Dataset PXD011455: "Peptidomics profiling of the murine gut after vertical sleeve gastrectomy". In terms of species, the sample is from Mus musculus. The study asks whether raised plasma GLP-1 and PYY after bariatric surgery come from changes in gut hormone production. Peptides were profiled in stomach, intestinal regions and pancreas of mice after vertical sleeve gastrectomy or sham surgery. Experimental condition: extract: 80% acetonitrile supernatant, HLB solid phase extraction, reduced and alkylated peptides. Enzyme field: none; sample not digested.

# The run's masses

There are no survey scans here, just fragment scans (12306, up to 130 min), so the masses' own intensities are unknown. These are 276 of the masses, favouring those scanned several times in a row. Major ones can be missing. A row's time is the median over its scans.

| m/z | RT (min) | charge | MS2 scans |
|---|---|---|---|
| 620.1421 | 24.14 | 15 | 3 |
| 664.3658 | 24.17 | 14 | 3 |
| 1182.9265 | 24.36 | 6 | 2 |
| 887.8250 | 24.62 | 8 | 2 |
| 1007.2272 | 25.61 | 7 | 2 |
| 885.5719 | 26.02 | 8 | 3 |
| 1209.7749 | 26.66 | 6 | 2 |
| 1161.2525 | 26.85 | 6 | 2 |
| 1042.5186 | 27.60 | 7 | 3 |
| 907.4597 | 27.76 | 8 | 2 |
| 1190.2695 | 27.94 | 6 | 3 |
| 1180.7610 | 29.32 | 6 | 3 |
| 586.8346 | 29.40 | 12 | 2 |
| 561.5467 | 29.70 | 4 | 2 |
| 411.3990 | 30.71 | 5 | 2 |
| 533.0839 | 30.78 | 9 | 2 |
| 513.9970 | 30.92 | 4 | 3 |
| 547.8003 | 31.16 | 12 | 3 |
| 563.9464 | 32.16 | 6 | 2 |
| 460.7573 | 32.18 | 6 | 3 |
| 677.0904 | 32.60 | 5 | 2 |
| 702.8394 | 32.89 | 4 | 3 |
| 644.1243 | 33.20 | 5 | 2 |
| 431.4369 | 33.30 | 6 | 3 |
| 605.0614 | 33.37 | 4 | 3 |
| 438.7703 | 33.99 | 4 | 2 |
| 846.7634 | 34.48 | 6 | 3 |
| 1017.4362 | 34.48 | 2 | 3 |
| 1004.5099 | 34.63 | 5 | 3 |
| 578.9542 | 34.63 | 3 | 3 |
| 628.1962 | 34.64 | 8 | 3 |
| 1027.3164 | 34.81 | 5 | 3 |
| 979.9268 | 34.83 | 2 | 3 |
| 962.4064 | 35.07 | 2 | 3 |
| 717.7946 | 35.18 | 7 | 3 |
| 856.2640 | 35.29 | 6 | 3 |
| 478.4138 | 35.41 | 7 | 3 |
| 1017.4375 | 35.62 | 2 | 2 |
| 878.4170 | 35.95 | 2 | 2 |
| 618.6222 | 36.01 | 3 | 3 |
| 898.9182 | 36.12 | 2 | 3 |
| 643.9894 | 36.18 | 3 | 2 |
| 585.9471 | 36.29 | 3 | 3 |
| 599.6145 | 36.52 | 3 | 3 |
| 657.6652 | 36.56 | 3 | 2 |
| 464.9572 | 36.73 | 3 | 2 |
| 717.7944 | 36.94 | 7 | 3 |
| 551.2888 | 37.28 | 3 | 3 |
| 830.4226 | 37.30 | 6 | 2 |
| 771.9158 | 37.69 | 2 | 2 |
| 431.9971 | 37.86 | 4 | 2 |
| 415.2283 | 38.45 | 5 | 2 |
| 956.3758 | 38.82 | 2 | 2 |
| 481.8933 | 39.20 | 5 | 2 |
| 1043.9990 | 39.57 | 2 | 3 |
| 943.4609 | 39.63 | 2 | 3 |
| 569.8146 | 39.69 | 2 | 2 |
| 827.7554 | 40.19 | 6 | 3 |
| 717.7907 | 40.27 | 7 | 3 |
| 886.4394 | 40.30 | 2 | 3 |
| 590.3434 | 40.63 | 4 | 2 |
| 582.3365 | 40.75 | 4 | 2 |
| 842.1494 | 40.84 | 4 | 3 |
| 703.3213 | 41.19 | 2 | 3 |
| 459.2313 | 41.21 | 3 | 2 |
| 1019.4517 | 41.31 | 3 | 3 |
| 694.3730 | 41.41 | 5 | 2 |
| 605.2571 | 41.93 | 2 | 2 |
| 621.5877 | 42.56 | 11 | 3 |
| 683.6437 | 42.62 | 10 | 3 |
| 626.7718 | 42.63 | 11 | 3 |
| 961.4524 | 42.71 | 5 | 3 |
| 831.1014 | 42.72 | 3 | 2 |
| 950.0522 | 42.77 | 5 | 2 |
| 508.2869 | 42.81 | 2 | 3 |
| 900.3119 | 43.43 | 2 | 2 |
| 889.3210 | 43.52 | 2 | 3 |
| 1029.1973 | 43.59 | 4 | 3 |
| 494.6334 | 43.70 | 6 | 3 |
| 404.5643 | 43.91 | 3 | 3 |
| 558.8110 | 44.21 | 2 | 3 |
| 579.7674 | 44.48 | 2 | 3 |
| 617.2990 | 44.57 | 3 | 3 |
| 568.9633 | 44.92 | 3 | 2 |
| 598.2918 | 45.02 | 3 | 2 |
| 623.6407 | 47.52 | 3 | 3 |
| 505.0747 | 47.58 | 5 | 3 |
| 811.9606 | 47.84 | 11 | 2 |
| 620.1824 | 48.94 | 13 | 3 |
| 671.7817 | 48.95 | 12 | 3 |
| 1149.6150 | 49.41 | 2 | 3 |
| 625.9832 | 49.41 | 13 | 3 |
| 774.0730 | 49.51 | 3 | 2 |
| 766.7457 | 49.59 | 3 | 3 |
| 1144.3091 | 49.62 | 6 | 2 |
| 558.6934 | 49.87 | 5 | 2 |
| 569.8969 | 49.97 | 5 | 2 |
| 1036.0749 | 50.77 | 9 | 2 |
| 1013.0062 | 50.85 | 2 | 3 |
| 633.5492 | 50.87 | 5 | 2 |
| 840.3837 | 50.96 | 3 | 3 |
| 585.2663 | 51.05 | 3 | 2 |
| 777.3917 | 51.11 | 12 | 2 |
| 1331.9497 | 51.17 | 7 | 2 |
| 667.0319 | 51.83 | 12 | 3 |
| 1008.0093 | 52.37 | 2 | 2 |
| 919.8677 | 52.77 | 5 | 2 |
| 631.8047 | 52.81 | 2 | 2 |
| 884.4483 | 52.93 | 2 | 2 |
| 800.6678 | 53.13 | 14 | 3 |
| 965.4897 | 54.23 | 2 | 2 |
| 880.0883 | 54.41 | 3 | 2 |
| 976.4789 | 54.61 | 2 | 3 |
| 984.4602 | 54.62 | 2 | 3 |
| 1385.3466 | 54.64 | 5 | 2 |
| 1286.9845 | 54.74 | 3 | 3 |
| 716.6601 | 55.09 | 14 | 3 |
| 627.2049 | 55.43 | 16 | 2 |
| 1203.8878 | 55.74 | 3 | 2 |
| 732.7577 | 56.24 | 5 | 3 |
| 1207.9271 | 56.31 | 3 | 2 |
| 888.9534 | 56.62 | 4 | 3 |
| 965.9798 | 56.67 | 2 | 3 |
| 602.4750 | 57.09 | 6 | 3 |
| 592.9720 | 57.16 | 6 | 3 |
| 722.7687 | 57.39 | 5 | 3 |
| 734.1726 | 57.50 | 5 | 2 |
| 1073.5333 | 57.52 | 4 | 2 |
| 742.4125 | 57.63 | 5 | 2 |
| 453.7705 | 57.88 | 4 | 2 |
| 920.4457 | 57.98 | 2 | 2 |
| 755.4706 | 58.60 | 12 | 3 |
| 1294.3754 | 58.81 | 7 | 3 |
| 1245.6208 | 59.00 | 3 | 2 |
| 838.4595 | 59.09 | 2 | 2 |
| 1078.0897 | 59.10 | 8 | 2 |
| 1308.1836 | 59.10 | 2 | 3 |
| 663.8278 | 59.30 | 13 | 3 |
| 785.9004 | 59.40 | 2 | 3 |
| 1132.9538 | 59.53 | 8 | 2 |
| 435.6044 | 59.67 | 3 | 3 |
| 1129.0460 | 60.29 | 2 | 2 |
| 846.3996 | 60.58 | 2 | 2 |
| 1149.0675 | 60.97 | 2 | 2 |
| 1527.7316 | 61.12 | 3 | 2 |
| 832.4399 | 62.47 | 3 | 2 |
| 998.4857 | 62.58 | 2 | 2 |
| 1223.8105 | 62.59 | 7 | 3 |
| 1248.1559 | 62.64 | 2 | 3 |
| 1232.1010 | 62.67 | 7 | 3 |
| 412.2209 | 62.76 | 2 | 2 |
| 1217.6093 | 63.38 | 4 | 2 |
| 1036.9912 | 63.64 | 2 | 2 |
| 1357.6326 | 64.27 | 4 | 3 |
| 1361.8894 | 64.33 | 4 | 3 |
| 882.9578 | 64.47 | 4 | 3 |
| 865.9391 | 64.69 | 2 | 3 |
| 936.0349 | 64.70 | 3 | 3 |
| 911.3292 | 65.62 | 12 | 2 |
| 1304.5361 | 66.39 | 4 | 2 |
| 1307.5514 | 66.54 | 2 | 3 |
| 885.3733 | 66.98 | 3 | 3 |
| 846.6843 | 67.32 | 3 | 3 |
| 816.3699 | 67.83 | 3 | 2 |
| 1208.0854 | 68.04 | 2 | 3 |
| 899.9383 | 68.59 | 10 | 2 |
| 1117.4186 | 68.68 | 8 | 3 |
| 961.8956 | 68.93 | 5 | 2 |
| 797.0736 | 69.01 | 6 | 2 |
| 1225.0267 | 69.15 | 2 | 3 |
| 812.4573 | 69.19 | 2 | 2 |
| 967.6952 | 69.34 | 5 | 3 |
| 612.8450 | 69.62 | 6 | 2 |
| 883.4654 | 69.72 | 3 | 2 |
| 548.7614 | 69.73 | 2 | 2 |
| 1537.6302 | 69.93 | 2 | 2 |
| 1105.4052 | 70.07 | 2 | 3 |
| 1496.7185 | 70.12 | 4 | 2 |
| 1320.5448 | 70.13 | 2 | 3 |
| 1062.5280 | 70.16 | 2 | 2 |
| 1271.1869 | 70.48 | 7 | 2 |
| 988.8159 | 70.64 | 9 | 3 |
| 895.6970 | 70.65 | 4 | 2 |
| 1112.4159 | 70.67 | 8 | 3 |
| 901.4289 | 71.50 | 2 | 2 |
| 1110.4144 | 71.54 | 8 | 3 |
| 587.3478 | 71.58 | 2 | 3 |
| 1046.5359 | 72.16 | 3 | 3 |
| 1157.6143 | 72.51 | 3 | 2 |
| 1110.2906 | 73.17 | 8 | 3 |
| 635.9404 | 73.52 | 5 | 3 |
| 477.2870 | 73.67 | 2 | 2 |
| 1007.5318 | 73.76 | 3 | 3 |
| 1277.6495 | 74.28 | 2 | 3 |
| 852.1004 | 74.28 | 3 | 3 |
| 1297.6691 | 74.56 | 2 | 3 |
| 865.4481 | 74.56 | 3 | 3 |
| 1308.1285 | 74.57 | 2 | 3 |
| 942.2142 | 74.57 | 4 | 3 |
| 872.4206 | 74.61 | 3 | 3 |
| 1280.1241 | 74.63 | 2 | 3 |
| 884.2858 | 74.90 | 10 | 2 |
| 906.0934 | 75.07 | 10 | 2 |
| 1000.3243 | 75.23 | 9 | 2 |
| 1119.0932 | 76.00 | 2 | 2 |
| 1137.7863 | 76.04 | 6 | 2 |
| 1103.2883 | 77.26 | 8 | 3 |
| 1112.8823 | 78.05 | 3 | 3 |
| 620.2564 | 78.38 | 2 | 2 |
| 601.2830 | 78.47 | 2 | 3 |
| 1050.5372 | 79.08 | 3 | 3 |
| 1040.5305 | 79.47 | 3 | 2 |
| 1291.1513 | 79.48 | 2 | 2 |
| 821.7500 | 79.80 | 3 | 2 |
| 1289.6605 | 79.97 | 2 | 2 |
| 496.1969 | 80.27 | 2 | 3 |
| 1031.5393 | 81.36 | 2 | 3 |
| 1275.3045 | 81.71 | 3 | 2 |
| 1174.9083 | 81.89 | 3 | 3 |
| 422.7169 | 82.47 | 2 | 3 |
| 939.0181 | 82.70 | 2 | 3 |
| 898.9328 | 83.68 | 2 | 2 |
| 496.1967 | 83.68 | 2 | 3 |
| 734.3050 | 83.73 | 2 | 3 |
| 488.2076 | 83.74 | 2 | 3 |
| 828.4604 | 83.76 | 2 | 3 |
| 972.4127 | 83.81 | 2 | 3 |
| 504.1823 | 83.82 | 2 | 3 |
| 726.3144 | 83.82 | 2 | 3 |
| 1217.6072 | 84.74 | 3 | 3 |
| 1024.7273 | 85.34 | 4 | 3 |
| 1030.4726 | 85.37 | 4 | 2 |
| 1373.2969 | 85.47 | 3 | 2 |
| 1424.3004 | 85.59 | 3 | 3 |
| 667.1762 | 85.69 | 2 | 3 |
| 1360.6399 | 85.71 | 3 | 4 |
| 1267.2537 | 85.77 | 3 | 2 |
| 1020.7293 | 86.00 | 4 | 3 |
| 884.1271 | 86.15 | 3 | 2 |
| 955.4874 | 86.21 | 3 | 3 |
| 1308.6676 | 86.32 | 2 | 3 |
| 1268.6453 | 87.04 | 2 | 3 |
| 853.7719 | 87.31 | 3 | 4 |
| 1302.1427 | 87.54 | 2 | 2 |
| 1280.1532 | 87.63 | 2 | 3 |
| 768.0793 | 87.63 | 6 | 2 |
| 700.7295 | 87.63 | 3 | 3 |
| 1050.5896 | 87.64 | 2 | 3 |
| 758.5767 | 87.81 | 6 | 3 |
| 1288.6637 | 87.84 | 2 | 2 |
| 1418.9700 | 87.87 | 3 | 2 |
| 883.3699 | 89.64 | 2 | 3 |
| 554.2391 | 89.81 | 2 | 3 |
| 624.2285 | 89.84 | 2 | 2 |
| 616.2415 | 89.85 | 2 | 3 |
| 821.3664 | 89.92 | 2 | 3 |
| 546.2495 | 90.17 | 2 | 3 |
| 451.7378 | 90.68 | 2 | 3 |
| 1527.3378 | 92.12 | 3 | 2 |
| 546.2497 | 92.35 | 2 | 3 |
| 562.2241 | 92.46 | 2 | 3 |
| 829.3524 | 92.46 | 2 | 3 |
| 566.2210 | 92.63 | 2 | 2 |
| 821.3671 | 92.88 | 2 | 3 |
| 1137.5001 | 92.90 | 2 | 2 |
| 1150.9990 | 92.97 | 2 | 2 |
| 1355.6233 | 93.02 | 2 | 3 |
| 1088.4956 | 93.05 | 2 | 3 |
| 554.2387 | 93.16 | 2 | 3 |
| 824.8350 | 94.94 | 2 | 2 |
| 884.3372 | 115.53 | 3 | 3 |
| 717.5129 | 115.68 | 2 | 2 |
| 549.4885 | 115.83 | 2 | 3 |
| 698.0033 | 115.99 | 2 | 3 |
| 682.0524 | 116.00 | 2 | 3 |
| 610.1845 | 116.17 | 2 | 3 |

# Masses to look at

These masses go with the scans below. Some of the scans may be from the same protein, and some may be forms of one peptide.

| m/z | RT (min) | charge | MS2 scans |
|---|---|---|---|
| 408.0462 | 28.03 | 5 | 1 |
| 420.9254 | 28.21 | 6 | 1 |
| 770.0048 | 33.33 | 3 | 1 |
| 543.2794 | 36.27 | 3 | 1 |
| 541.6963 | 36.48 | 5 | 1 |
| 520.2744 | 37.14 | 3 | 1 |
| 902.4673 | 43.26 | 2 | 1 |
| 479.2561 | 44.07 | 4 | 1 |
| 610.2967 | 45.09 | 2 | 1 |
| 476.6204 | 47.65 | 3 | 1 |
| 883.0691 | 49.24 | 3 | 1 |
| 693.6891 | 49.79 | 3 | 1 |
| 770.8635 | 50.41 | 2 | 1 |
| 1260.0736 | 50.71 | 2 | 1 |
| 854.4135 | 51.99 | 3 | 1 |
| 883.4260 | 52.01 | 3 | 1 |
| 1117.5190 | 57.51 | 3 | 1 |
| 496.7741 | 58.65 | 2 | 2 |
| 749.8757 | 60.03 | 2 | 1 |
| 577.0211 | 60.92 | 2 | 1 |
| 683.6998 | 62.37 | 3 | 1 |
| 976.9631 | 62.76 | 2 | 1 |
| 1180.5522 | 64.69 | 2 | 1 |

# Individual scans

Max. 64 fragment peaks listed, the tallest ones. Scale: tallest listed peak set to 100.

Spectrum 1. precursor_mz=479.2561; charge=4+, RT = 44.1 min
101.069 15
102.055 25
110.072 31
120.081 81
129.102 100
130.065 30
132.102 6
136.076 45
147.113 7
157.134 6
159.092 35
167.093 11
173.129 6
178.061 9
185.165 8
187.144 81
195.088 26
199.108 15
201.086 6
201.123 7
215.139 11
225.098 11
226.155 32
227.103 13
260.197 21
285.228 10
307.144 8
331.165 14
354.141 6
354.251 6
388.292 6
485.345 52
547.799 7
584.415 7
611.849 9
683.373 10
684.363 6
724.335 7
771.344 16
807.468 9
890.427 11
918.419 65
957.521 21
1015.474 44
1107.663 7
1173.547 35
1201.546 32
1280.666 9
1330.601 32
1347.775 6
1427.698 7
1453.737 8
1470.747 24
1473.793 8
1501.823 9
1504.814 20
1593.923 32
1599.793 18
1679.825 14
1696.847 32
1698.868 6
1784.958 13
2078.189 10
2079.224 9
Possible sequences:
#1 GHFGRSEFPWEVPKKL: 99%
Protein: S-adenosylmethionine synthase isoform type-1 (Mat1a, Q91X83)
Assigned peaks: imm(F) (120.08), b8 (918.42), y4 (485.35), b9 (1015.47), imm(W) (159.09), b10 (1201.55), b11 (1330.60), imm(H) (110.07), b2 (195.09), imm(E) (102.06), y2 (260.20), a2 (167.09), a8 (890.43), y5 (584.42), y1 (132.10), y3 (388.29), int(PKK) (354.25)

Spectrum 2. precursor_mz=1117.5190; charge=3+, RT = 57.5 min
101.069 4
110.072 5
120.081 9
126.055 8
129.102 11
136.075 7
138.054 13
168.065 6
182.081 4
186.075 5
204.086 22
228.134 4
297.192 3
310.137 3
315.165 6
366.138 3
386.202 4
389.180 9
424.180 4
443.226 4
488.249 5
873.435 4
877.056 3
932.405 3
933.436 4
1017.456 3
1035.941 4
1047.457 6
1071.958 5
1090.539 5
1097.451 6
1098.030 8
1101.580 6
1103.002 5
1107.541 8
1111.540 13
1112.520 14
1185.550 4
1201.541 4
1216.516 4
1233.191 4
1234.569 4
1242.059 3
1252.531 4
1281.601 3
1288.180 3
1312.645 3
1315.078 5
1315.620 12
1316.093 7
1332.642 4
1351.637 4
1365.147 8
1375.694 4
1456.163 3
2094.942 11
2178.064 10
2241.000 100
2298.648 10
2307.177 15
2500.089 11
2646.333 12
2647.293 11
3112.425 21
Possible sequences: unknown

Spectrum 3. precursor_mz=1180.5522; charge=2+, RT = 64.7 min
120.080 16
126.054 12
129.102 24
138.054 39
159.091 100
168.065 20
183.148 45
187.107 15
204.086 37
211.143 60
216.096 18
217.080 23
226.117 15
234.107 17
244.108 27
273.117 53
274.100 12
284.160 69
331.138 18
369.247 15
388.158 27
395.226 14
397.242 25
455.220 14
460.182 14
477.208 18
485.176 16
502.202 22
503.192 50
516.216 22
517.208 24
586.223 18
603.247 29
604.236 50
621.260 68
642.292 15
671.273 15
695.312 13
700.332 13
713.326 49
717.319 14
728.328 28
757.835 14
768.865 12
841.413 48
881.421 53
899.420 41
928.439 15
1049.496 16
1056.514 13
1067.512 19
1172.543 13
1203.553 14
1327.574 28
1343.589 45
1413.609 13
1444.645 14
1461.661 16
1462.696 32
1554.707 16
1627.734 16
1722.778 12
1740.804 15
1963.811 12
Possible sequences:
#1 SVPLPSSC(+57.02)APAGTQC(+57.02)LISGWGNT: 90%
Protein: Anionic trypsin-2 (Prss2, P07146)
Assigned peaks: imm(W) (159.09), b3 (284.16), y6 (621.26), int(PL) (211.14), y3-H2O (273.12), b9-H2O (881.42), y6-NH3 (604.24), int(PSSC(+57.02)A) (503.19), int(PL-CO) (183.15), b9 (899.42), y6-H2O (603.25), int(SGWG) (388.16), int(GW) (244.11), b4 (397.24), y5-NH3 (517.21), y2-NH3 (217.08), y5-H2O (516.22), b11 (1067.51), y2-H2O (216.10), int(SGW) (331.14), y4 (477.21), y2 (234.11), y14 (1461.66), b11-H2O (1049.50), b2 (187.11), int(PLPSSC(+57.02)) (642.29), a4 (369.25), int(PAG) (226.12), int(PAGTQ) (455.22), y14-NH3 (1444.65), int(PLPS) (395.23), y4-NH3 (460.18), y7-NH3 (717.32), y3-NH3 (274.10)

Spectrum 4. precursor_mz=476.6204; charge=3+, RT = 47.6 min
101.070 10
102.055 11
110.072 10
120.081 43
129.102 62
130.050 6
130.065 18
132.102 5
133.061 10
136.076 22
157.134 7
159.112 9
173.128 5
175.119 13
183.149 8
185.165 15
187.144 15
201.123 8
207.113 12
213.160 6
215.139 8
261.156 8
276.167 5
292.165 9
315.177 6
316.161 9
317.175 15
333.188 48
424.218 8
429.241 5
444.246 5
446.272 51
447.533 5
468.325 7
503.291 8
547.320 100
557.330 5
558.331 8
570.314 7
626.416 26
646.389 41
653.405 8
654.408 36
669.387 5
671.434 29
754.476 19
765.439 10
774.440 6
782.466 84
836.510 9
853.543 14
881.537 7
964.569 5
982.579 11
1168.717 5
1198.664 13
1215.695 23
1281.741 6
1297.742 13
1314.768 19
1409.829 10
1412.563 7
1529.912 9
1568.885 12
Possible sequences:
#1 LVRVWQVTIGTR: 99%
Protein: Small ribosomal subunit protein RACK1 (Rack1, P68040)
Assigned peaks: y5 (547.32), b6 (782.47), y4 (446.27), y3 (333.19), y6 (646.39), b5 (654.41), a5 (626.42), y10 (1215.70), y11 (1314.77), a6 (754.48), a2 (185.17), int(TI-CO) (187.14), a7 (853.54), y11-NH3 (1297.74), y1 (175.12), y10-NH3 (1198.66), b8 (982.58), imm(Q) (101.07), b6-NH3 (765.44), y3-NH3 (316.16), int(VT) (201.12), int(TI) (215.14), int(RVWQ) (570.31), b7 (881.54), b4 (468.33), b2 (213.16), y7 (774.44), y3-H2O (315.18), int(VT-CO) (173.13), b8-H2O (964.57), y2 (276.17), y4-NH3 (429.24)

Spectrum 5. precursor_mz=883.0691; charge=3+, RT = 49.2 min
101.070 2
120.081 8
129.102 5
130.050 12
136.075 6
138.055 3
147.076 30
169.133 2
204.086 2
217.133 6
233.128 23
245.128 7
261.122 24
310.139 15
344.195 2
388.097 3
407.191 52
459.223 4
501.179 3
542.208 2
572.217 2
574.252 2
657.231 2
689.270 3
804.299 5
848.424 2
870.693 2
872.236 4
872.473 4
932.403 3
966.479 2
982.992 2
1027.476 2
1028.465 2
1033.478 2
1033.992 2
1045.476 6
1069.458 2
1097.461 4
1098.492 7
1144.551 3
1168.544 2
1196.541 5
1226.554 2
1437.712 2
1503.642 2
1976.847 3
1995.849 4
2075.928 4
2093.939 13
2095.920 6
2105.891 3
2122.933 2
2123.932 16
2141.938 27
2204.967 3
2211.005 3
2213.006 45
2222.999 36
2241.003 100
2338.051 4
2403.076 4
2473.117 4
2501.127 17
Possible sequences:
#1 FPVDDDDKIVGGYTC(+57.02)RESSVPYQ: 99%
Protein: Anionic trypsin-2 (Prss2, P07146)
Assigned peaks: b20 (2241.00), y3 (407.19), a20 (2213.01), b20-H2O (2223.00), y1 (147.08), b19 (2141.94), int(PY) (261.12), int(PY-CO) (233.13), b22 (2501.13), b19-H2O (2123.93), y2 (310.14), y1-NH3 (130.05), imm(F) (120.08), b2 (245.13), a2 (217.13), b9 (1045.48), imm(Y) (136.08), b7 (804.30), y21 (2403.08), b21 (2338.05), b4 (459.22), a22 (2473.12), b8 (932.40), b10 (1144.55), b6 (689.27), y13 (1503.64), b9-NH3 (1028.47), imm(Q) (101.07), b5 (574.25), b3 (344.20), y10 (1226.55), b9-H2O (1027.48), int(PVDDD) (542.21), int(PVDDDD) (657.23)

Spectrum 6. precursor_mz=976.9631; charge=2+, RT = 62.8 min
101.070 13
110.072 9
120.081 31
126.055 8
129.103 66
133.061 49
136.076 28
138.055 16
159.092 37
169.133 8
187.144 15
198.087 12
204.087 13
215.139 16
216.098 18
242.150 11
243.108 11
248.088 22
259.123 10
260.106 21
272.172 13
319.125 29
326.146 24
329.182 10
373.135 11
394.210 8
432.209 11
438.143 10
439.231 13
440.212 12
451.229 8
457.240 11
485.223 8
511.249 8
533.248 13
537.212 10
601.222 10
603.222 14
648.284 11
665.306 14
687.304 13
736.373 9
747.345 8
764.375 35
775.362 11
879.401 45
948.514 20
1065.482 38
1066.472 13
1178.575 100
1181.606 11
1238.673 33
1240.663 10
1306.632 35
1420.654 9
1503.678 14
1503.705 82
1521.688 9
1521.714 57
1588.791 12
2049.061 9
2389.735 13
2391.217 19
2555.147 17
Possible sequences:
#1 KVC(+57.02)NYVDWIQNTIADN: 99%
Protein: Anionic trypsin-2 (Prss2, P07146)
Assigned peaks: b9 (1178.58), b12-H2O (1503.71), b12 (1521.71), y1 (133.06), b7 (879.40), b8 (1065.48), imm(W) (159.09), b10 (1306.63), b6 (764.38), y3 (319.13), imm(Y) (136.08), y2 (248.09), int(VC(+57.02)) (260.11), int(NT) (216.10), int(TI) (215.14), int(TI-CO) (187.14), b5 (665.31), imm(Q) (101.07), int(NT-H2O) (198.09), y7 (775.36), y4 (432.21), int(QN) (243.11), int(IQNT) (457.24), b5-NH3 (648.28), int(IQ) (242.15), int(NTI) (329.18), int(C(+57.02)NY) (438.14), int(VC(+57.02)NY) (537.21), b11 (1420.65), b4-NH3 (485.22), b6-NH3 (747.35)

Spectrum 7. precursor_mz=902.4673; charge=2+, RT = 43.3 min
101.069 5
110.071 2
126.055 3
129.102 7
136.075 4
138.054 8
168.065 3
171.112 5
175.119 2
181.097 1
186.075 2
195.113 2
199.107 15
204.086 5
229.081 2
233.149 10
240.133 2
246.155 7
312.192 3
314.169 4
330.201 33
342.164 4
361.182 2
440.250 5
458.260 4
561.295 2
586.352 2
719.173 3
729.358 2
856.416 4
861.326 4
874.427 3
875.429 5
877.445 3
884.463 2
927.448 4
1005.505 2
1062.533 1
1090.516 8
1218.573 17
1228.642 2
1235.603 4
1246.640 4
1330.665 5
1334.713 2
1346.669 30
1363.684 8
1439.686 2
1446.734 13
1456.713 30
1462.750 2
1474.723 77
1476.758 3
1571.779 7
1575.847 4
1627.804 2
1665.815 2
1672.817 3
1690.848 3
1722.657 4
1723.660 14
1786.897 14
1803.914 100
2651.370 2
Possible sequences:
#1 (+42.01)-ADIQTERAYQKQPTI: 99%
Protein: Small ribosomal subunit protein uS17 (Rps11, P62281)
Assigned peaks: prec (1803.91), b12 (1474.72), y3 (330.20), b12-H2O (1456.71), b11 (1346.67), b10 (1218.57), int(PT) (199.11), a12 (1446.73), y2 (233.15), b9 (1090.52), b13 (1571.78), y4-H2O (440.25), int(PT-CO) (171.11), imm(Q) (101.07), b3 (342.16), a3 (314.17), b8 (927.45), y13 (1575.85), b7 (856.42), y4 (458.26), imm(Y) (136.08), b14 (1672.82), y3-H2O (312.19), y11 (1334.71), y12 (1462.75), y5 (586.35), b2 (229.08), b12-NH3++ (729.36), int(PT-H2O) (181.10)

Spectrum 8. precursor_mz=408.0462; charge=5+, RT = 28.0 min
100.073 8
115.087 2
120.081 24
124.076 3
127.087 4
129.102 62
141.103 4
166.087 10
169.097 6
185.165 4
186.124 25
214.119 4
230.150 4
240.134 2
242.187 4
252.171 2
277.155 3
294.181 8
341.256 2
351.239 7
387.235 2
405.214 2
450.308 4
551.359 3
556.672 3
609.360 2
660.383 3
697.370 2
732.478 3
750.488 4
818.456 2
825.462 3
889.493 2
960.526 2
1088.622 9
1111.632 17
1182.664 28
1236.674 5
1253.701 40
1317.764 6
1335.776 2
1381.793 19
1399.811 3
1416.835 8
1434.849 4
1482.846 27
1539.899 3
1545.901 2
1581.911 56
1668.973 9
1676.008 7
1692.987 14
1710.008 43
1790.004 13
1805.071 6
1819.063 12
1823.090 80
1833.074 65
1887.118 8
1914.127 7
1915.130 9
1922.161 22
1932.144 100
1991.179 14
Possible sequences:
#1 NVLKVTKAAGTKKQFQKF: 99%
Protein: Small ribosomal subunit protein uS17 (Rps11, P62281)
Assigned peaks: y16 (1823.09), y14 (1581.91), y15 (1710.01), y11 (1253.70), y10 (1182.66), y13 (1482.85), a2 (186.12), imm(F) (120.08), y17 (1922.16), y12 (1381.79), y9 (1111.63), y15-NH3 (1692.99), y1 (166.09), y2 (294.18), y16-H2O (1805.07), y11-NH3 (1236.67), int(TK) (230.15), b2 (214.12), int(LK) (242.19), y6 (825.46), y2-NH3 (277.16), y5 (697.37), y3-NH3 (405.21), int(VLK) (341.26)

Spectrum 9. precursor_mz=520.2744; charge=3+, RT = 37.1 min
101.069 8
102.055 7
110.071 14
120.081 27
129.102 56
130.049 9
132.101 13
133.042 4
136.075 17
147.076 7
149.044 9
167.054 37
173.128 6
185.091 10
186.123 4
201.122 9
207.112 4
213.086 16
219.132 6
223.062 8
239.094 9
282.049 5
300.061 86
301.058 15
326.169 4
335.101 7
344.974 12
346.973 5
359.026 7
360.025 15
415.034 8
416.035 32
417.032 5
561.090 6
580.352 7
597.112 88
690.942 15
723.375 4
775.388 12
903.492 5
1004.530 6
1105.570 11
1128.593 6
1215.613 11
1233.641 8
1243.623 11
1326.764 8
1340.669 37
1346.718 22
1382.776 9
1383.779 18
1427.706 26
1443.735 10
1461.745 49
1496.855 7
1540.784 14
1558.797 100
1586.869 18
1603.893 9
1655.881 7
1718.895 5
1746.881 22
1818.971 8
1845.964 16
Possible sequences:
#1 PDIQTTKGRDLDSL: 99%
Protein: Serpin I2 (Serpini2, Q9JK88)
Assigned peaks: prec (1558.80), y13 (1461.75), b12 (1340.67), b13 (1427.71), y12 (1346.72), b2 (213.09), y1 (132.10), y7 (775.39), y10 (1105.57), y11-H2O (1215.61), y13-H2O (1443.74), a2 (185.09), y2-H2O (201.12), y11 (1233.64), imm(Q) (101.07), y9 (1004.53), y2 (219.13), y8 (903.49), b3 (326.17)

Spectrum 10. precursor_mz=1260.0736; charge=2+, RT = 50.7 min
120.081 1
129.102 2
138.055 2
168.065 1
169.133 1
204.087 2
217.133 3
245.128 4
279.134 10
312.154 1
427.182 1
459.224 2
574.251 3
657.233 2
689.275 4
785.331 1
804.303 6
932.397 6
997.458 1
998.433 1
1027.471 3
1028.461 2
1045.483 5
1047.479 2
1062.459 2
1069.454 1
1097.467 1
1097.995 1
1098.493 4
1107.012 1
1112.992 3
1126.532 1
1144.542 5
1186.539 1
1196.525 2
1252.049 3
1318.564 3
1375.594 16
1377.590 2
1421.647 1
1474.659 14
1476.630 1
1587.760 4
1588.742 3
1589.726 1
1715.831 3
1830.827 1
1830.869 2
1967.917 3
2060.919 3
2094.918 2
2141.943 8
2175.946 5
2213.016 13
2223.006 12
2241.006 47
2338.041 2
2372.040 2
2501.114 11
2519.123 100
Against scan 5, the neutral mass is about 128.05 Da lighter. Recurring here: that scan's b6, b7, b8, b9, b10, b19, b20 and b21. Shifted by that mass: that scan's y3 to 279.13 (y2 here), y10 to 1098.49 (y9 here), y13 to 1375.59 (y12 here).
Possible sequences:
#1 FPVDDDDKIVGGYTC(+57.02)RESSVPY: 99%
Protein: Anionic trypsin-2 (Prss2, P07146)
Assigned peaks: prec (2519.12), b20 (2241.01), y12 (1375.59), y13 (1474.66), a20 (2213.02), b20-H2O (2223.01), y2 (279.13), b19 (2141.94), b8 (932.40), b7 (804.30), b9 (1045.48), b10 (1144.54), y19 (2175.95), y14 (1587.76), b6 (689.28), y9 (1098.49), b2 (245.13), y11 (1318.56), y18 (2060.92), b9-H2O (1027.47), a2 (217.13), b5 (574.25), y15 (1715.83), b4 (459.22), y21 (2372.04), b9-NH3 (1028.46), b21 (2338.04), b19-H2O++ (1062.46), int(PVDDDD) (657.23), y16 (1830.87), int(PVDD) (427.18), y21++ (1186.54), int(PVD) (312.15), b10-H2O (1126.53), b13 (1421.65), imm(F) (120.08)

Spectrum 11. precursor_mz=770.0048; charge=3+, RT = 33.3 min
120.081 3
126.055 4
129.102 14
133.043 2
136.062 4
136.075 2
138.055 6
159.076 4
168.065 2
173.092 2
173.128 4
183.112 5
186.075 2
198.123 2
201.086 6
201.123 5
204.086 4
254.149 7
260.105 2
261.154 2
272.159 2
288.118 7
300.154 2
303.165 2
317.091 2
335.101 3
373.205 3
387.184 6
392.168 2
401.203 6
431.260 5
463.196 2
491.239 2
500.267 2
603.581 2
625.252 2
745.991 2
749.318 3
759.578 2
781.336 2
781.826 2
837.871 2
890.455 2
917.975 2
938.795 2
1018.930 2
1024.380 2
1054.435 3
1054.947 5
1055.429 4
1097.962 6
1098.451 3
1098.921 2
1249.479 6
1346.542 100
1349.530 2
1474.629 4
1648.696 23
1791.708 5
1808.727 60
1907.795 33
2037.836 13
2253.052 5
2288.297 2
Possible sequences:
#1 ISAEVC(+57.02)SSKPPQC(+57.02)DEEVC(+57.02)GR: 99%
Protein: Prostamide/prostaglandin F synthase (Prxl2b, Q9DB60)
Assigned peaks: y11 (1346.54), y15 (1808.73), y16 (1907.80), y14 (1648.70), b3-H2O (254.15), int(SAE) (288.12), b4 (401.20), int(AE) (201.09), y19++ (1097.96), y10 (1249.48), int(SAEV) (387.18), b2 (201.12), y15-NH3 (1791.71), b2-H2O (183.11), y12 (1474.63), a2 (173.13), int(SA) (159.08), a4 (373.21), y6 (749.32), y18++ (1054.44), int(C(+57.02)SS) (335.10), y17++ (1018.93), y3 (392.17), y13++ (781.34), int(SSK) (303.17), int(AE-CO) (173.09), b3 (272.16), y8 (1024.38), int(AEV) (300.15), int(C(+57.02)SSK) (463.20), b5 (500.27), int(C(+57.02)SS-H2O) (317.09), int(VC(+57.02)) (260.11), y4 (491.24), y10++ (625.25), imm(C(cam)) (133.04)

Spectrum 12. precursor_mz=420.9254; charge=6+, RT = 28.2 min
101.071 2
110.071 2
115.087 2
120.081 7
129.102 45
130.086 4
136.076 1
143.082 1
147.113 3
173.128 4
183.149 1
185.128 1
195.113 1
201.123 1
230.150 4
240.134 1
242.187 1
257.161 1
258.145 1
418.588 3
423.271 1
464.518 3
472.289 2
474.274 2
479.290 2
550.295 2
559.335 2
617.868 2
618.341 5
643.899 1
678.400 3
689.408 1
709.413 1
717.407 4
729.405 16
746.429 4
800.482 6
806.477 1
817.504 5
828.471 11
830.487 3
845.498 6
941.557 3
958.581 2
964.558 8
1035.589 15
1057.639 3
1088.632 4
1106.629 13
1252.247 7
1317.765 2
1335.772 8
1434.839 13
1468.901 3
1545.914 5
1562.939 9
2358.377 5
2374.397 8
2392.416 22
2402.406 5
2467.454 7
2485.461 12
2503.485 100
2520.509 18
Possible sequences:
#1 KTVRFNVLKVTKAAGTKKQFQK: 99%
Protein: Small ribosomal subunit protein uS17 (Rps11, P62281)
Assigned peaks: y1-H2O (129.10), y21 (2392.42), prec (2520.51), b6-NH3 (729.41), y9 (1035.59), y10 (1106.63), y13 (1434.84), b7-NH3 (828.47), y14 (1562.94), b21 (2374.40), y8 (964.56), y12 (1335.77), imm(F) (120.08), b7 (845.50), y14-NH3 (1545.91), a7 (817.50), b6 (746.43), b2 (230.15), y1-NH3 (130.09), y10-H2O (1088.63), int(TV-CO) (173.13), b13-NH3 (1468.90), y1 (147.11), b8-NH3 (941.56), y5 (678.40), y12-H2O (1317.77), b8 (958.58), y4 (550.30), y8-NH3++ (474.27), int(AA-CO) (115.09), y11++ (617.87), imm(Q) (101.07), int(TV) (201.12), y13-NH3++ (709.41), b11++ (643.90), y2-NH3 (258.15), y2-H2O (257.16), int(AA) (143.08), int(LK) (242.19), y6 (806.48)

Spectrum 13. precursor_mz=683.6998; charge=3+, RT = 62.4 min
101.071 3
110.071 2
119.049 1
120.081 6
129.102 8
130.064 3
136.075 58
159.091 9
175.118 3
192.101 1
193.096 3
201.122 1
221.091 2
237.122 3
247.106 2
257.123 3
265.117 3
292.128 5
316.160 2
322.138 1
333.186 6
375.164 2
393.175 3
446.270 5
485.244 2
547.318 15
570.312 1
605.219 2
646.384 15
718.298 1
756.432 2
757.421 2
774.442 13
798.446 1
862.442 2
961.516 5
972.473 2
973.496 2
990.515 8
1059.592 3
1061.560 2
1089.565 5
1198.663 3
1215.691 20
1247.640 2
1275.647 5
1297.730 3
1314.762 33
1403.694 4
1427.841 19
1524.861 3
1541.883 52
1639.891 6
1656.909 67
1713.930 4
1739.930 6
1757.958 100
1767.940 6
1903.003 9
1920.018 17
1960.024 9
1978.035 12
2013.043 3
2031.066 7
Relative to scan 4, this peptide measures about 621.24 Da heavier. Recurring here: scan 4's y1, y3, y4, y5, y6, y7, y10 and y11. Shifted by that mass: scan 4's b4 to 1089.57 (b10 here), b5 to 1275.65 (b11 here), b6 to 1403.69 (b12 here).
Possible sequences:
#1 AGYTDNLVRVWQVTIGTR: 99%
Protein: Small ribosomal subunit protein RACK1 (Rack1, P68040)
Assigned peaks: y15 (1757.96), y14 (1656.91), imm(Y) (136.08), y13 (1541.88), y11 (1314.76), y10 (1215.69), y12 (1427.84), y5 (547.32), y6 (646.38), y7 (774.44), y17 (1978.04), y16-H2O (1903.00), y17-H2O (1960.02), imm(W) (159.09), y3 (333.19), y14-NH3 (1639.89), y4 (446.27), b10 (1089.57), b11 (1275.65), b3 (292.13), b12 (1403.69), int(GY-CO) (193.10), y13-NH3 (1524.86), int(YT) (265.12), int(YT-CO) (237.12), y10-NH3 (1198.66), a2 (101.07), y1 (175.12), b4 (393.18), y11-NH3 (1297.73), y9 (1059.59), int(YT-H2O) (247.11), a11 (1247.64), y7-NH3 (757.42), y3-NH3 (316.16), y7-H2O (756.43), b4-H2O (375.16), int(GY) (221.09), b6-NH3 (605.22), int(VT) (201.12), int(RVWQ) (570.31), int(GYT) (322.14), b7-NH3 (718.30)

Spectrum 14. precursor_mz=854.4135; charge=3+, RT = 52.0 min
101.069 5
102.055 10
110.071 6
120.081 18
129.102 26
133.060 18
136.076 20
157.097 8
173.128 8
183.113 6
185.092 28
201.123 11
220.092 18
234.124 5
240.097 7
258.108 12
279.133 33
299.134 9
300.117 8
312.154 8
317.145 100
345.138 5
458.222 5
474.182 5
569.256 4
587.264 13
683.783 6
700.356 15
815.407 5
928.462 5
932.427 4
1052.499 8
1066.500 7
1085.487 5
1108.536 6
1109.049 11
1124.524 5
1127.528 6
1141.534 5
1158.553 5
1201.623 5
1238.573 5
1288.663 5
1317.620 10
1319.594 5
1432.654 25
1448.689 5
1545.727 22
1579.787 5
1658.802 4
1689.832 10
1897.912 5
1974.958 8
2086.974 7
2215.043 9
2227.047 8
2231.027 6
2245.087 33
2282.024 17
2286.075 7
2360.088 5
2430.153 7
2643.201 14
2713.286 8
Possible sequences:
#1 LSEQELLDC(+57.02)DKVDKAC(+57.02)LGGLPSN: 90%
Protein: Cathepsin F (Ctsf, Q9R013)
Assigned peaks: y3 (317.15), b20 (2245.09), int(PS) (185.09), y2 (220.09), y1 (133.06), b6 (700.36), b5 (587.26), int(EQ) (258.11), b2 (201.12), imm(E) (102.06), y20-NH3 (2215.04), y3-H2O (299.13), b3-H2O (312.15), y18 (1974.96), b20-H2O (2227.05), y3-NH3 (300.12), int(PS-CO) (157.10), a2 (173.13), y19++ (1052.50), y19-NH3 (2086.97), int(EQ-H2O) (240.10), b19++ (1066.50), b2-H2O (183.11), imm(Q) (101.07), int(SEQE) (474.18), b8 (928.46), b4 (458.22), int(SEQ) (345.14), b5-H2O (569.26)

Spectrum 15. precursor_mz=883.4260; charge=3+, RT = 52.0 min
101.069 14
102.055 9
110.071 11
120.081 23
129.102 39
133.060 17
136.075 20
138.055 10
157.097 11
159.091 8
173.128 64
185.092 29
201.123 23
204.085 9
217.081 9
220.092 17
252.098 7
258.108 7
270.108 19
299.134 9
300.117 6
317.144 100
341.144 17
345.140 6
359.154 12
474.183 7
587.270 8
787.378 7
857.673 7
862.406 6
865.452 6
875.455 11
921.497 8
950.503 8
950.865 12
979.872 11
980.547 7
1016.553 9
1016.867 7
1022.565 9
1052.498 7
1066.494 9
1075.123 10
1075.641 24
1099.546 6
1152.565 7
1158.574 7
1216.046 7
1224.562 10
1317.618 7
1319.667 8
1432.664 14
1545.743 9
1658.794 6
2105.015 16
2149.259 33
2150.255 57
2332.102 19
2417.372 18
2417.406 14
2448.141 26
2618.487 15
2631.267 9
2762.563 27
Compared with scan 14, this peptide measures about 87.04 Da heavier. Shared peaks include that scan's y1, y2, y3 and y19++. Shifted by that mass: that scan's b6 to 787.38 (b7 here), b20 to 2332.10 (b21 here).
Possible sequences:
#1 SLSEQELLDC(+57.02)DKVDKAC(+57.02)LGGLPSN: 90%
Protein: Cathepsin F (Ctsf, Q9R013)
Assigned peaks: y3 (317.14), a2 (173.13), y22 (2448.14), b2 (201.12), b21 (2332.10), y2 (220.09), y1 (133.06), b18 (2105.02), imm(Q) (101.07), y22++ (1224.56), imm(E) (102.06), y3-H2O (299.13), y22-NH3++ (1216.05), int(SEQE) (474.18), b7 (787.38), y19++ (1052.50), int(SEQ) (345.14), y3-NH3 (300.12)

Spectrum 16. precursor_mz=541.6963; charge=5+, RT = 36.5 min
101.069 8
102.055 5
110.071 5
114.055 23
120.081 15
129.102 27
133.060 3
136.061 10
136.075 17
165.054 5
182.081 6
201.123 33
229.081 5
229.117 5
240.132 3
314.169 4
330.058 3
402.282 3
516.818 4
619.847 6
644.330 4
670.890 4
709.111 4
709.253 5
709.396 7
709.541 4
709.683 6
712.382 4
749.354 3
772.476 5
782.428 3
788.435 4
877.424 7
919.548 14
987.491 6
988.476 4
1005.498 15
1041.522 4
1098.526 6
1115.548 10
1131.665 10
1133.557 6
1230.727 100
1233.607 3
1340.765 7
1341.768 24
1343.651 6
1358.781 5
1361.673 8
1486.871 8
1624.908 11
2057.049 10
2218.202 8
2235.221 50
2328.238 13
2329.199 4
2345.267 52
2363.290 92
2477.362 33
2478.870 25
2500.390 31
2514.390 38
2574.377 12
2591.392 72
Relative to scan 7, the neutral mass is about 900.53 Da heavier. The peaks in common include scan 7's b2. Shifted by that mass: that scan's y3 to 1230.73 (y10 here), y4 to 1358.78 (y11 here), y5 to 1486.87 (y12 here), y11 to 2235.22 (y18 here), y12 to 2363.29 (y19 here).
Possible sequences:
#1 (+42.01)-ADIQTERAYQKQPTIFQNKKRV: 99%
Protein: Small ribosomal subunit protein uS17 (Rps11, P62281)
Assigned peaks: y10 (1230.73), y19 (2363.29), y21 (2591.39), y19-H2O (2345.27), y18 (2235.22), int(DI-CO) (201.12), y11-NH3 (1341.77), b1 (114.06), imm(Y) (136.08), imm(F) (120.08), y7 (919.55), y21-NH3 (2574.38), y12 (1486.87), y18-NH3 (2218.20), y11-H2O (1340.77), int(DI) (229.12), y11 (1358.78), b2 (229.08), y6 (772.48), imm(E) (102.06), a3 (314.17), y8++ (516.82), y19+++ (788.44), y11-H2O++ (670.89), y3 (402.28)

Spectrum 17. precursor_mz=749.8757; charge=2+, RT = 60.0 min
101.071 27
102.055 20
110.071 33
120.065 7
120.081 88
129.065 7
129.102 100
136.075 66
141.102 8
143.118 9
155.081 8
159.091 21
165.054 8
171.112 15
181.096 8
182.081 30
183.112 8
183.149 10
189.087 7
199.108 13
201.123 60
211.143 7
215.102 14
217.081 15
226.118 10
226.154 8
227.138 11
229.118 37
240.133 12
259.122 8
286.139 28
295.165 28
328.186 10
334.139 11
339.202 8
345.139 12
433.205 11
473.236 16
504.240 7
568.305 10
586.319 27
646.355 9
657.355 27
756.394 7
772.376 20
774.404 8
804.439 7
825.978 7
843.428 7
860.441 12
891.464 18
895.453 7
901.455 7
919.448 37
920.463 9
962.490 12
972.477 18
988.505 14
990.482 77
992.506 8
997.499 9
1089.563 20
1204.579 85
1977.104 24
Possible sequences:
#1 TDQKIADFAVDLY: 99%
Protein: Serpin I2 (Serpini2, Q9JK88)
Assigned peaks: imm(F) (120.08), b11 (1204.58), b9 (990.48), imm(Y) (136.08), int(DL-CO) (201.12), int(DL) (229.12), b8 (919.45), y1 (182.08), int(AVD) (286.14), y2 (295.17), b6 (657.36), b5 (586.32), imm(Q) (101.07), b10 (1089.56), b7 (772.38), b9-H2O (972.48), b4 (473.24), int(AV) (171.11), b2 (217.08), int(VD) (215.10), a9 (962.49), b3 (345.14), int(ADF) (334.14), int(DFAV) (433.21), int(VDL) (328.19), b5-H2O (568.31), int(AV-CO) (143.12), a2 (189.09)

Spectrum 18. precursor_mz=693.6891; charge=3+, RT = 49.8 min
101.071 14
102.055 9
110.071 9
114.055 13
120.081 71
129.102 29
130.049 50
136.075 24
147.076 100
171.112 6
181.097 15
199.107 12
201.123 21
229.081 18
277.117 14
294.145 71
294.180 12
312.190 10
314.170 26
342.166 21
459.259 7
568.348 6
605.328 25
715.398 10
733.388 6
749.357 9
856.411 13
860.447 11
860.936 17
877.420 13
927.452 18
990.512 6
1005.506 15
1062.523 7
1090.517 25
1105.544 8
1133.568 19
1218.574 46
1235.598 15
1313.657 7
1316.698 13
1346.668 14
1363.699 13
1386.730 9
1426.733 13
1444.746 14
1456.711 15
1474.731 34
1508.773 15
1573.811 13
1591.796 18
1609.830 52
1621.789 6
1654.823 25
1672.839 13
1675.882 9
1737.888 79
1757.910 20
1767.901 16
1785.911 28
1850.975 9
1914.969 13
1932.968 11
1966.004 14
Relative to scan 7, the neutral mass is about 275.13 Da heavier. Recurring here: that scan's b3, b7, b8, b9, b10, b11, b12 and b14. Moved by the same mass: that scan's y3 to 605.33 (y5 here), y4 to 733.39 (y6 here), y11 to 1609.83 (y13 here), y12 to 1737.89 (y14 here), y13 to 1850.98 (y15 here).
Possible sequences:
#1 (+42.01)-ADIQTERAYQKQPTIFQ: 99%
Protein: Small ribosomal subunit protein uS17 (Rps11, P62281)
Assigned peaks: y1 (147.08), y14 (1737.89), y2 (294.15), imm(F) (120.08), y13 (1609.83), y1-NH3 (130.05), b10 (1218.57), b12 (1474.73), b15 (1785.91), a3 (314.17), b14-H2O (1654.82), b9 (1090.52), y5 (605.33), imm(Y) (136.08), b3 (342.17), a15 (1757.91), b8 (927.45), b2 (229.08), y14-NH3++ (860.94), b15-H2O (1767.90), b12-H2O (1456.71), int(PT-H2O) (181.10), y12 (1508.77), y16 (1966.00), b11 (1346.67), imm(Q) (101.07), y2-NH3 (277.12), b14 (1672.84), b7 (856.41), b16-H2O (1914.97), b1 (114.06), int(PT) (199.11), int(PTI-H2O) (294.18), y14-H2O++ (860.45), b16 (1932.97), int(PTI) (312.19), y15 (1850.98), imm(E) (102.06), a9 (1062.52), int(PTIF) (459.26), int(PT-CO) (171.11), y6 (733.39)

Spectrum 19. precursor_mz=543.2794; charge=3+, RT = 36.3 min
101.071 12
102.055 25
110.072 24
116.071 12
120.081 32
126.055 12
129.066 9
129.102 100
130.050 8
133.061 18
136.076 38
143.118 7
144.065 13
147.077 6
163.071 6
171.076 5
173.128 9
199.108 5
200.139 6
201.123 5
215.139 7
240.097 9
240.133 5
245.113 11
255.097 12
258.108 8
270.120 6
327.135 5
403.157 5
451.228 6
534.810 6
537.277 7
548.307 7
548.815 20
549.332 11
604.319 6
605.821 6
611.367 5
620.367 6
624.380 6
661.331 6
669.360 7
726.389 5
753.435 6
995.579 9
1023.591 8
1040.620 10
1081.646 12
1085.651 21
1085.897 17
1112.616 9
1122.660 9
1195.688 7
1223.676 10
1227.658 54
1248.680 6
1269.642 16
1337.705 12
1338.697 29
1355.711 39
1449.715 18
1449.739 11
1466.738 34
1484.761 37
Possible sequences:
#1 (+42.01)-TEQMTLRGTLKGHN: 99%
Protein: Small ribosomal subunit protein RACK1 (Rack1, P68040)
Assigned peaks: y11 (1227.66), y12 (1355.71), y13 (1484.76), y13-H2O (1466.74), y12-NH3 (1338.70), imm(E) (102.06), imm(H) (110.07), y10++ (548.82), y1 (133.06), b1 (144.07), imm(Q) (101.07), b2-H2O (255.10), y12-H2O (1337.71), a1 (116.07), a2 (245.11), y9 (995.58), int(EQ-H2O) (240.10), int(EQ) (258.11), prec-H2O+++ (537.28), int(TL) (215.14), y6 (669.36), y2 (270.12), y11-NH3++ (605.82), y3 (327.14), y7 (726.39)

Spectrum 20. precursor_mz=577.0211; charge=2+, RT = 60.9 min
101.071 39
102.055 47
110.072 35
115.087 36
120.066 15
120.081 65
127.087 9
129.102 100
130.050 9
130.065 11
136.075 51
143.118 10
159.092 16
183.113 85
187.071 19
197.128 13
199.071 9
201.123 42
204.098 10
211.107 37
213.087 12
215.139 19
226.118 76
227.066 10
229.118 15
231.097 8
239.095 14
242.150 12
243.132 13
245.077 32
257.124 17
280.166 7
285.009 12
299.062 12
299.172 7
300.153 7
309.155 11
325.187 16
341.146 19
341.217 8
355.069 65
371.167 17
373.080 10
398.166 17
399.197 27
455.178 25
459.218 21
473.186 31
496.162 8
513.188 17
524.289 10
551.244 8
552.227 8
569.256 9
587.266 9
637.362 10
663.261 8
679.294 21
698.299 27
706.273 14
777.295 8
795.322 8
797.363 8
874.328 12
Possible sequences: no peptide assigned

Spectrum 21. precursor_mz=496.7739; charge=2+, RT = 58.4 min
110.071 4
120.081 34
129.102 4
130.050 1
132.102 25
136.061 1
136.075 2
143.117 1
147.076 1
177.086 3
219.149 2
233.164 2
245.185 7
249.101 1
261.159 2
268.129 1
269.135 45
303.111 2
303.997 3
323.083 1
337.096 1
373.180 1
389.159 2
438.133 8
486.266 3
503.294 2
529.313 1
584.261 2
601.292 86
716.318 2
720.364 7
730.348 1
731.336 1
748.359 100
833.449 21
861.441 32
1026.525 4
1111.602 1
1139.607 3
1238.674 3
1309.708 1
Possible sequences:
#1 RESLDFLL: 90%
Assigned peaks: b6 (748.36), b5 (601.29), imm(F) (120.08), b7 (861.44), y1 (132.10), a7 (833.45), a6 (720.36), y2 (245.19), b4 (486.27), b5-NH3 (584.26), int(FL) (261.16), int(FL-CO) (233.16), b6-NH3 (731.34), b6-H2O (730.35), b3 (373.18)

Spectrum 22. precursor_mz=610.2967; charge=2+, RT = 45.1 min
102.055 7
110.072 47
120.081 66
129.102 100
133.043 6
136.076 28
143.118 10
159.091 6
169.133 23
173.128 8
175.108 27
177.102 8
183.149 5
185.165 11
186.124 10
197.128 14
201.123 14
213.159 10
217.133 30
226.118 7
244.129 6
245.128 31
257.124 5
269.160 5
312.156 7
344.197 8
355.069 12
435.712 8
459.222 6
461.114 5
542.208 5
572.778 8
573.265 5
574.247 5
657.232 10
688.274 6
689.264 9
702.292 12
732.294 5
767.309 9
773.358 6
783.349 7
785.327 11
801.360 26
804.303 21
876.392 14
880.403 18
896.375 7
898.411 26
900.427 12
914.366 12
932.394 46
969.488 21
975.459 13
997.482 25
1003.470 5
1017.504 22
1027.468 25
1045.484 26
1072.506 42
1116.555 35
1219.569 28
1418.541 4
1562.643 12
Against scan 10, this peptide measures about 1299.55 Da lighter. Recurring here: that scan's b2, b4, b5, b7, b8 and b9. Moved by the same mass: that scan's y13 to 175.11 (y2 here), y19 to 876.39 (y8 here), y21 to 1072.51 (y10 here).
Possible sequences:
#1 FPVDDDDKIVG: 99%
Protein: Anionic trypsin-2 (Prss2, P07146) (or a close relative)
Assigned peaks: imm(F) (120.08), b8 (932.39), y10 (1072.51), b2 (245.13), a2 (217.13), y2 (175.11), b9 (1045.48), b9-H2O (1027.47), b7 (804.30), y8 (876.39), y9 (975.46), int(PVDDDD) (657.23), b3 (344.20), b10++ (572.78), int(PVD) (312.16), b4 (459.22), int(DDDD) (461.11), b5 (574.25), int(PVDDD) (542.21)

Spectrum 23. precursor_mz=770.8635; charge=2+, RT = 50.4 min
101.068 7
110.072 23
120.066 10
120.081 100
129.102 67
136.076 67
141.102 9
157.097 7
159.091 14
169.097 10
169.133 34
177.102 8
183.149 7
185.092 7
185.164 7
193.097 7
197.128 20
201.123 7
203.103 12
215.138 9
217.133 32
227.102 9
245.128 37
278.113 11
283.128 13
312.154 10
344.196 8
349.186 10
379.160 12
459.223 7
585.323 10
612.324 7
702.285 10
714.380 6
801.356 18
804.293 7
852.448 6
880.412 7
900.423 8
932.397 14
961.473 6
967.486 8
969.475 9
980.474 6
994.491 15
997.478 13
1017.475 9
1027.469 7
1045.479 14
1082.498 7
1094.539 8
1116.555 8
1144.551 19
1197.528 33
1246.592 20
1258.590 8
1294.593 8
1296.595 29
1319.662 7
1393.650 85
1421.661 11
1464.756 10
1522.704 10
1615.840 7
Compared with scan 22, this peptide measures about 321.13 Da heavier. Recurring here: scan 22's b2, b3, b4, b8 and b9. Shifted by that mass: that scan's y8 to 1197.53 (y11 here), y9 to 1296.60 (y12 here), y10 to 1393.65 (y13 here).
Possible sequences:
#1 FPVDDDDKIVGGYT: 99%
Protein: Anionic trypsin-2 (Prss2, P07146) (or a close relative)
Assigned peaks: imm(F) (120.08), y13 (1393.65), imm(Y) (136.08), int(VG-CO) (129.10), b2 (245.13), int(PV-CO) (169.13), y11 (1197.53), a2 (217.13), y12 (1296.60), int(PV) (197.13), b10 (1144.55), b9 (1045.48), b8 (932.40), y2 (283.13), y4-H2O (379.16), int(GGY) (278.11), b13 (1421.66), y1 (120.07), int(PVD) (312.15), a10 (1116.56), b12 (1258.59), b3 (344.20), b9-H2O (1027.47), b4 (459.22), int(VG) (157.10), y10 (1082.50), y8 (852.45)

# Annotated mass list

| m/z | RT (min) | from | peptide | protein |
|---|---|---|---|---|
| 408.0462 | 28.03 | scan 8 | NVLKVTKAAGTKKQFQKF | Rps11 |
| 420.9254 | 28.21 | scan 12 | KTVRFNVLKVTKAAGTKKQFQK | Rps11 |
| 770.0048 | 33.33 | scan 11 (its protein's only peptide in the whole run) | ISAEVC(+57.02)SSKPPQC(+57.02)DEEVC(+57.02)GR | Prxl2b (rests on one peptide) |
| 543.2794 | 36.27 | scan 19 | (+42.01)-TEQMTLRGTLKGHN | Rack1 |
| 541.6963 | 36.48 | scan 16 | (+42.01)-ADIQTERAYQKQPTIFQNKKRV | Rps11 |
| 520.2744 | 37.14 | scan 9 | PDIQTTKGRDLDSL | Serpini2 |
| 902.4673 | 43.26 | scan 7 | (+42.01)-ADIQTERAYQKQPTI | Rps11 |
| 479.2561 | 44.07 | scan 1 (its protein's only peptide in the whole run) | GHFGRSEFPWEVPKKL | Mat1a (rests on one peptide) |
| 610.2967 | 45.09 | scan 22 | FPVDDDDKIVG | Prss2 (or a close relative) |
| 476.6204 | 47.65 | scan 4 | LVRVWQVTIGTR | Rack1 |
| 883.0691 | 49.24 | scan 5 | FPVDDDDKIVGGYTC(+57.02)RESSVPYQ | Prss2 |
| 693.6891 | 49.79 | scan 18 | (+42.01)-ADIQTERAYQKQPTIFQ | Rps11 |
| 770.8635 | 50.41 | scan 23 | FPVDDDDKIVGGYT | Prss2 (or a close relative) |
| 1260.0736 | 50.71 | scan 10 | FPVDDDDKIVGGYTC(+57.02)RESSVPY | Prss2 |
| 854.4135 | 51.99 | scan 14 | LSEQELLDC(+57.02)DKVDKAC(+57.02)LGGLPSN | Ctsf |
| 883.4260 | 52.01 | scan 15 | SLSEQELLDC(+57.02)DKVDKAC(+57.02)LGGLPSN | Ctsf |
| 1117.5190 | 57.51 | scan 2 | unknown | - |
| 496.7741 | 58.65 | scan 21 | RESLDFLL | - |
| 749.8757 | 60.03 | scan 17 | TDQKIADFAVDLY | Serpini2 |
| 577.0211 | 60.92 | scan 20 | unknown | - |
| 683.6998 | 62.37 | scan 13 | AGYTDNLVRVWQVTIGTR | Rack1 |
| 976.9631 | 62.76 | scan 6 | KVC(+57.02)NYVDWIQNTIADN | Prss2 |
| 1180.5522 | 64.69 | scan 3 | SVPLPSSC(+57.02)APAGTQC(+57.02)LISGWGNT | Prss2 |

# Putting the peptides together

- Scans 3, 5, 6, 10, 22 and 23: 6 peptides of Anionic trypsin-2 (Prss2, P07146). These scans cover residues 16-38, 125-147 and 231-246 of its 246 residues. 2 of the peptides could also come from a close relative.
- Scans 4, 13 and 19: 3 peptides of Small ribosomal subunit protein RACK1 (Rack1, P68040). These scans cover residues 2-15 and 300-317 of its 317 residues.
- Scans 7, 8, 12, 16 and 18: 5 peptides of Small ribosomal subunit protein uS17 (Rps11, P62281). These scans cover residues 2-23 and 136-158 of its 158 residues.
- Scans 9 and 17: 2 peptides of Serpin I2 (Serpini2, Q9JK88). These scans cover residues 22-34 and 392-405 of its 405 residues.
- Scans 14 and 15: 2 peptides of Cathepsin F (Ctsf, Q9R013). These scans cover residues 295-318 of its 462 residues.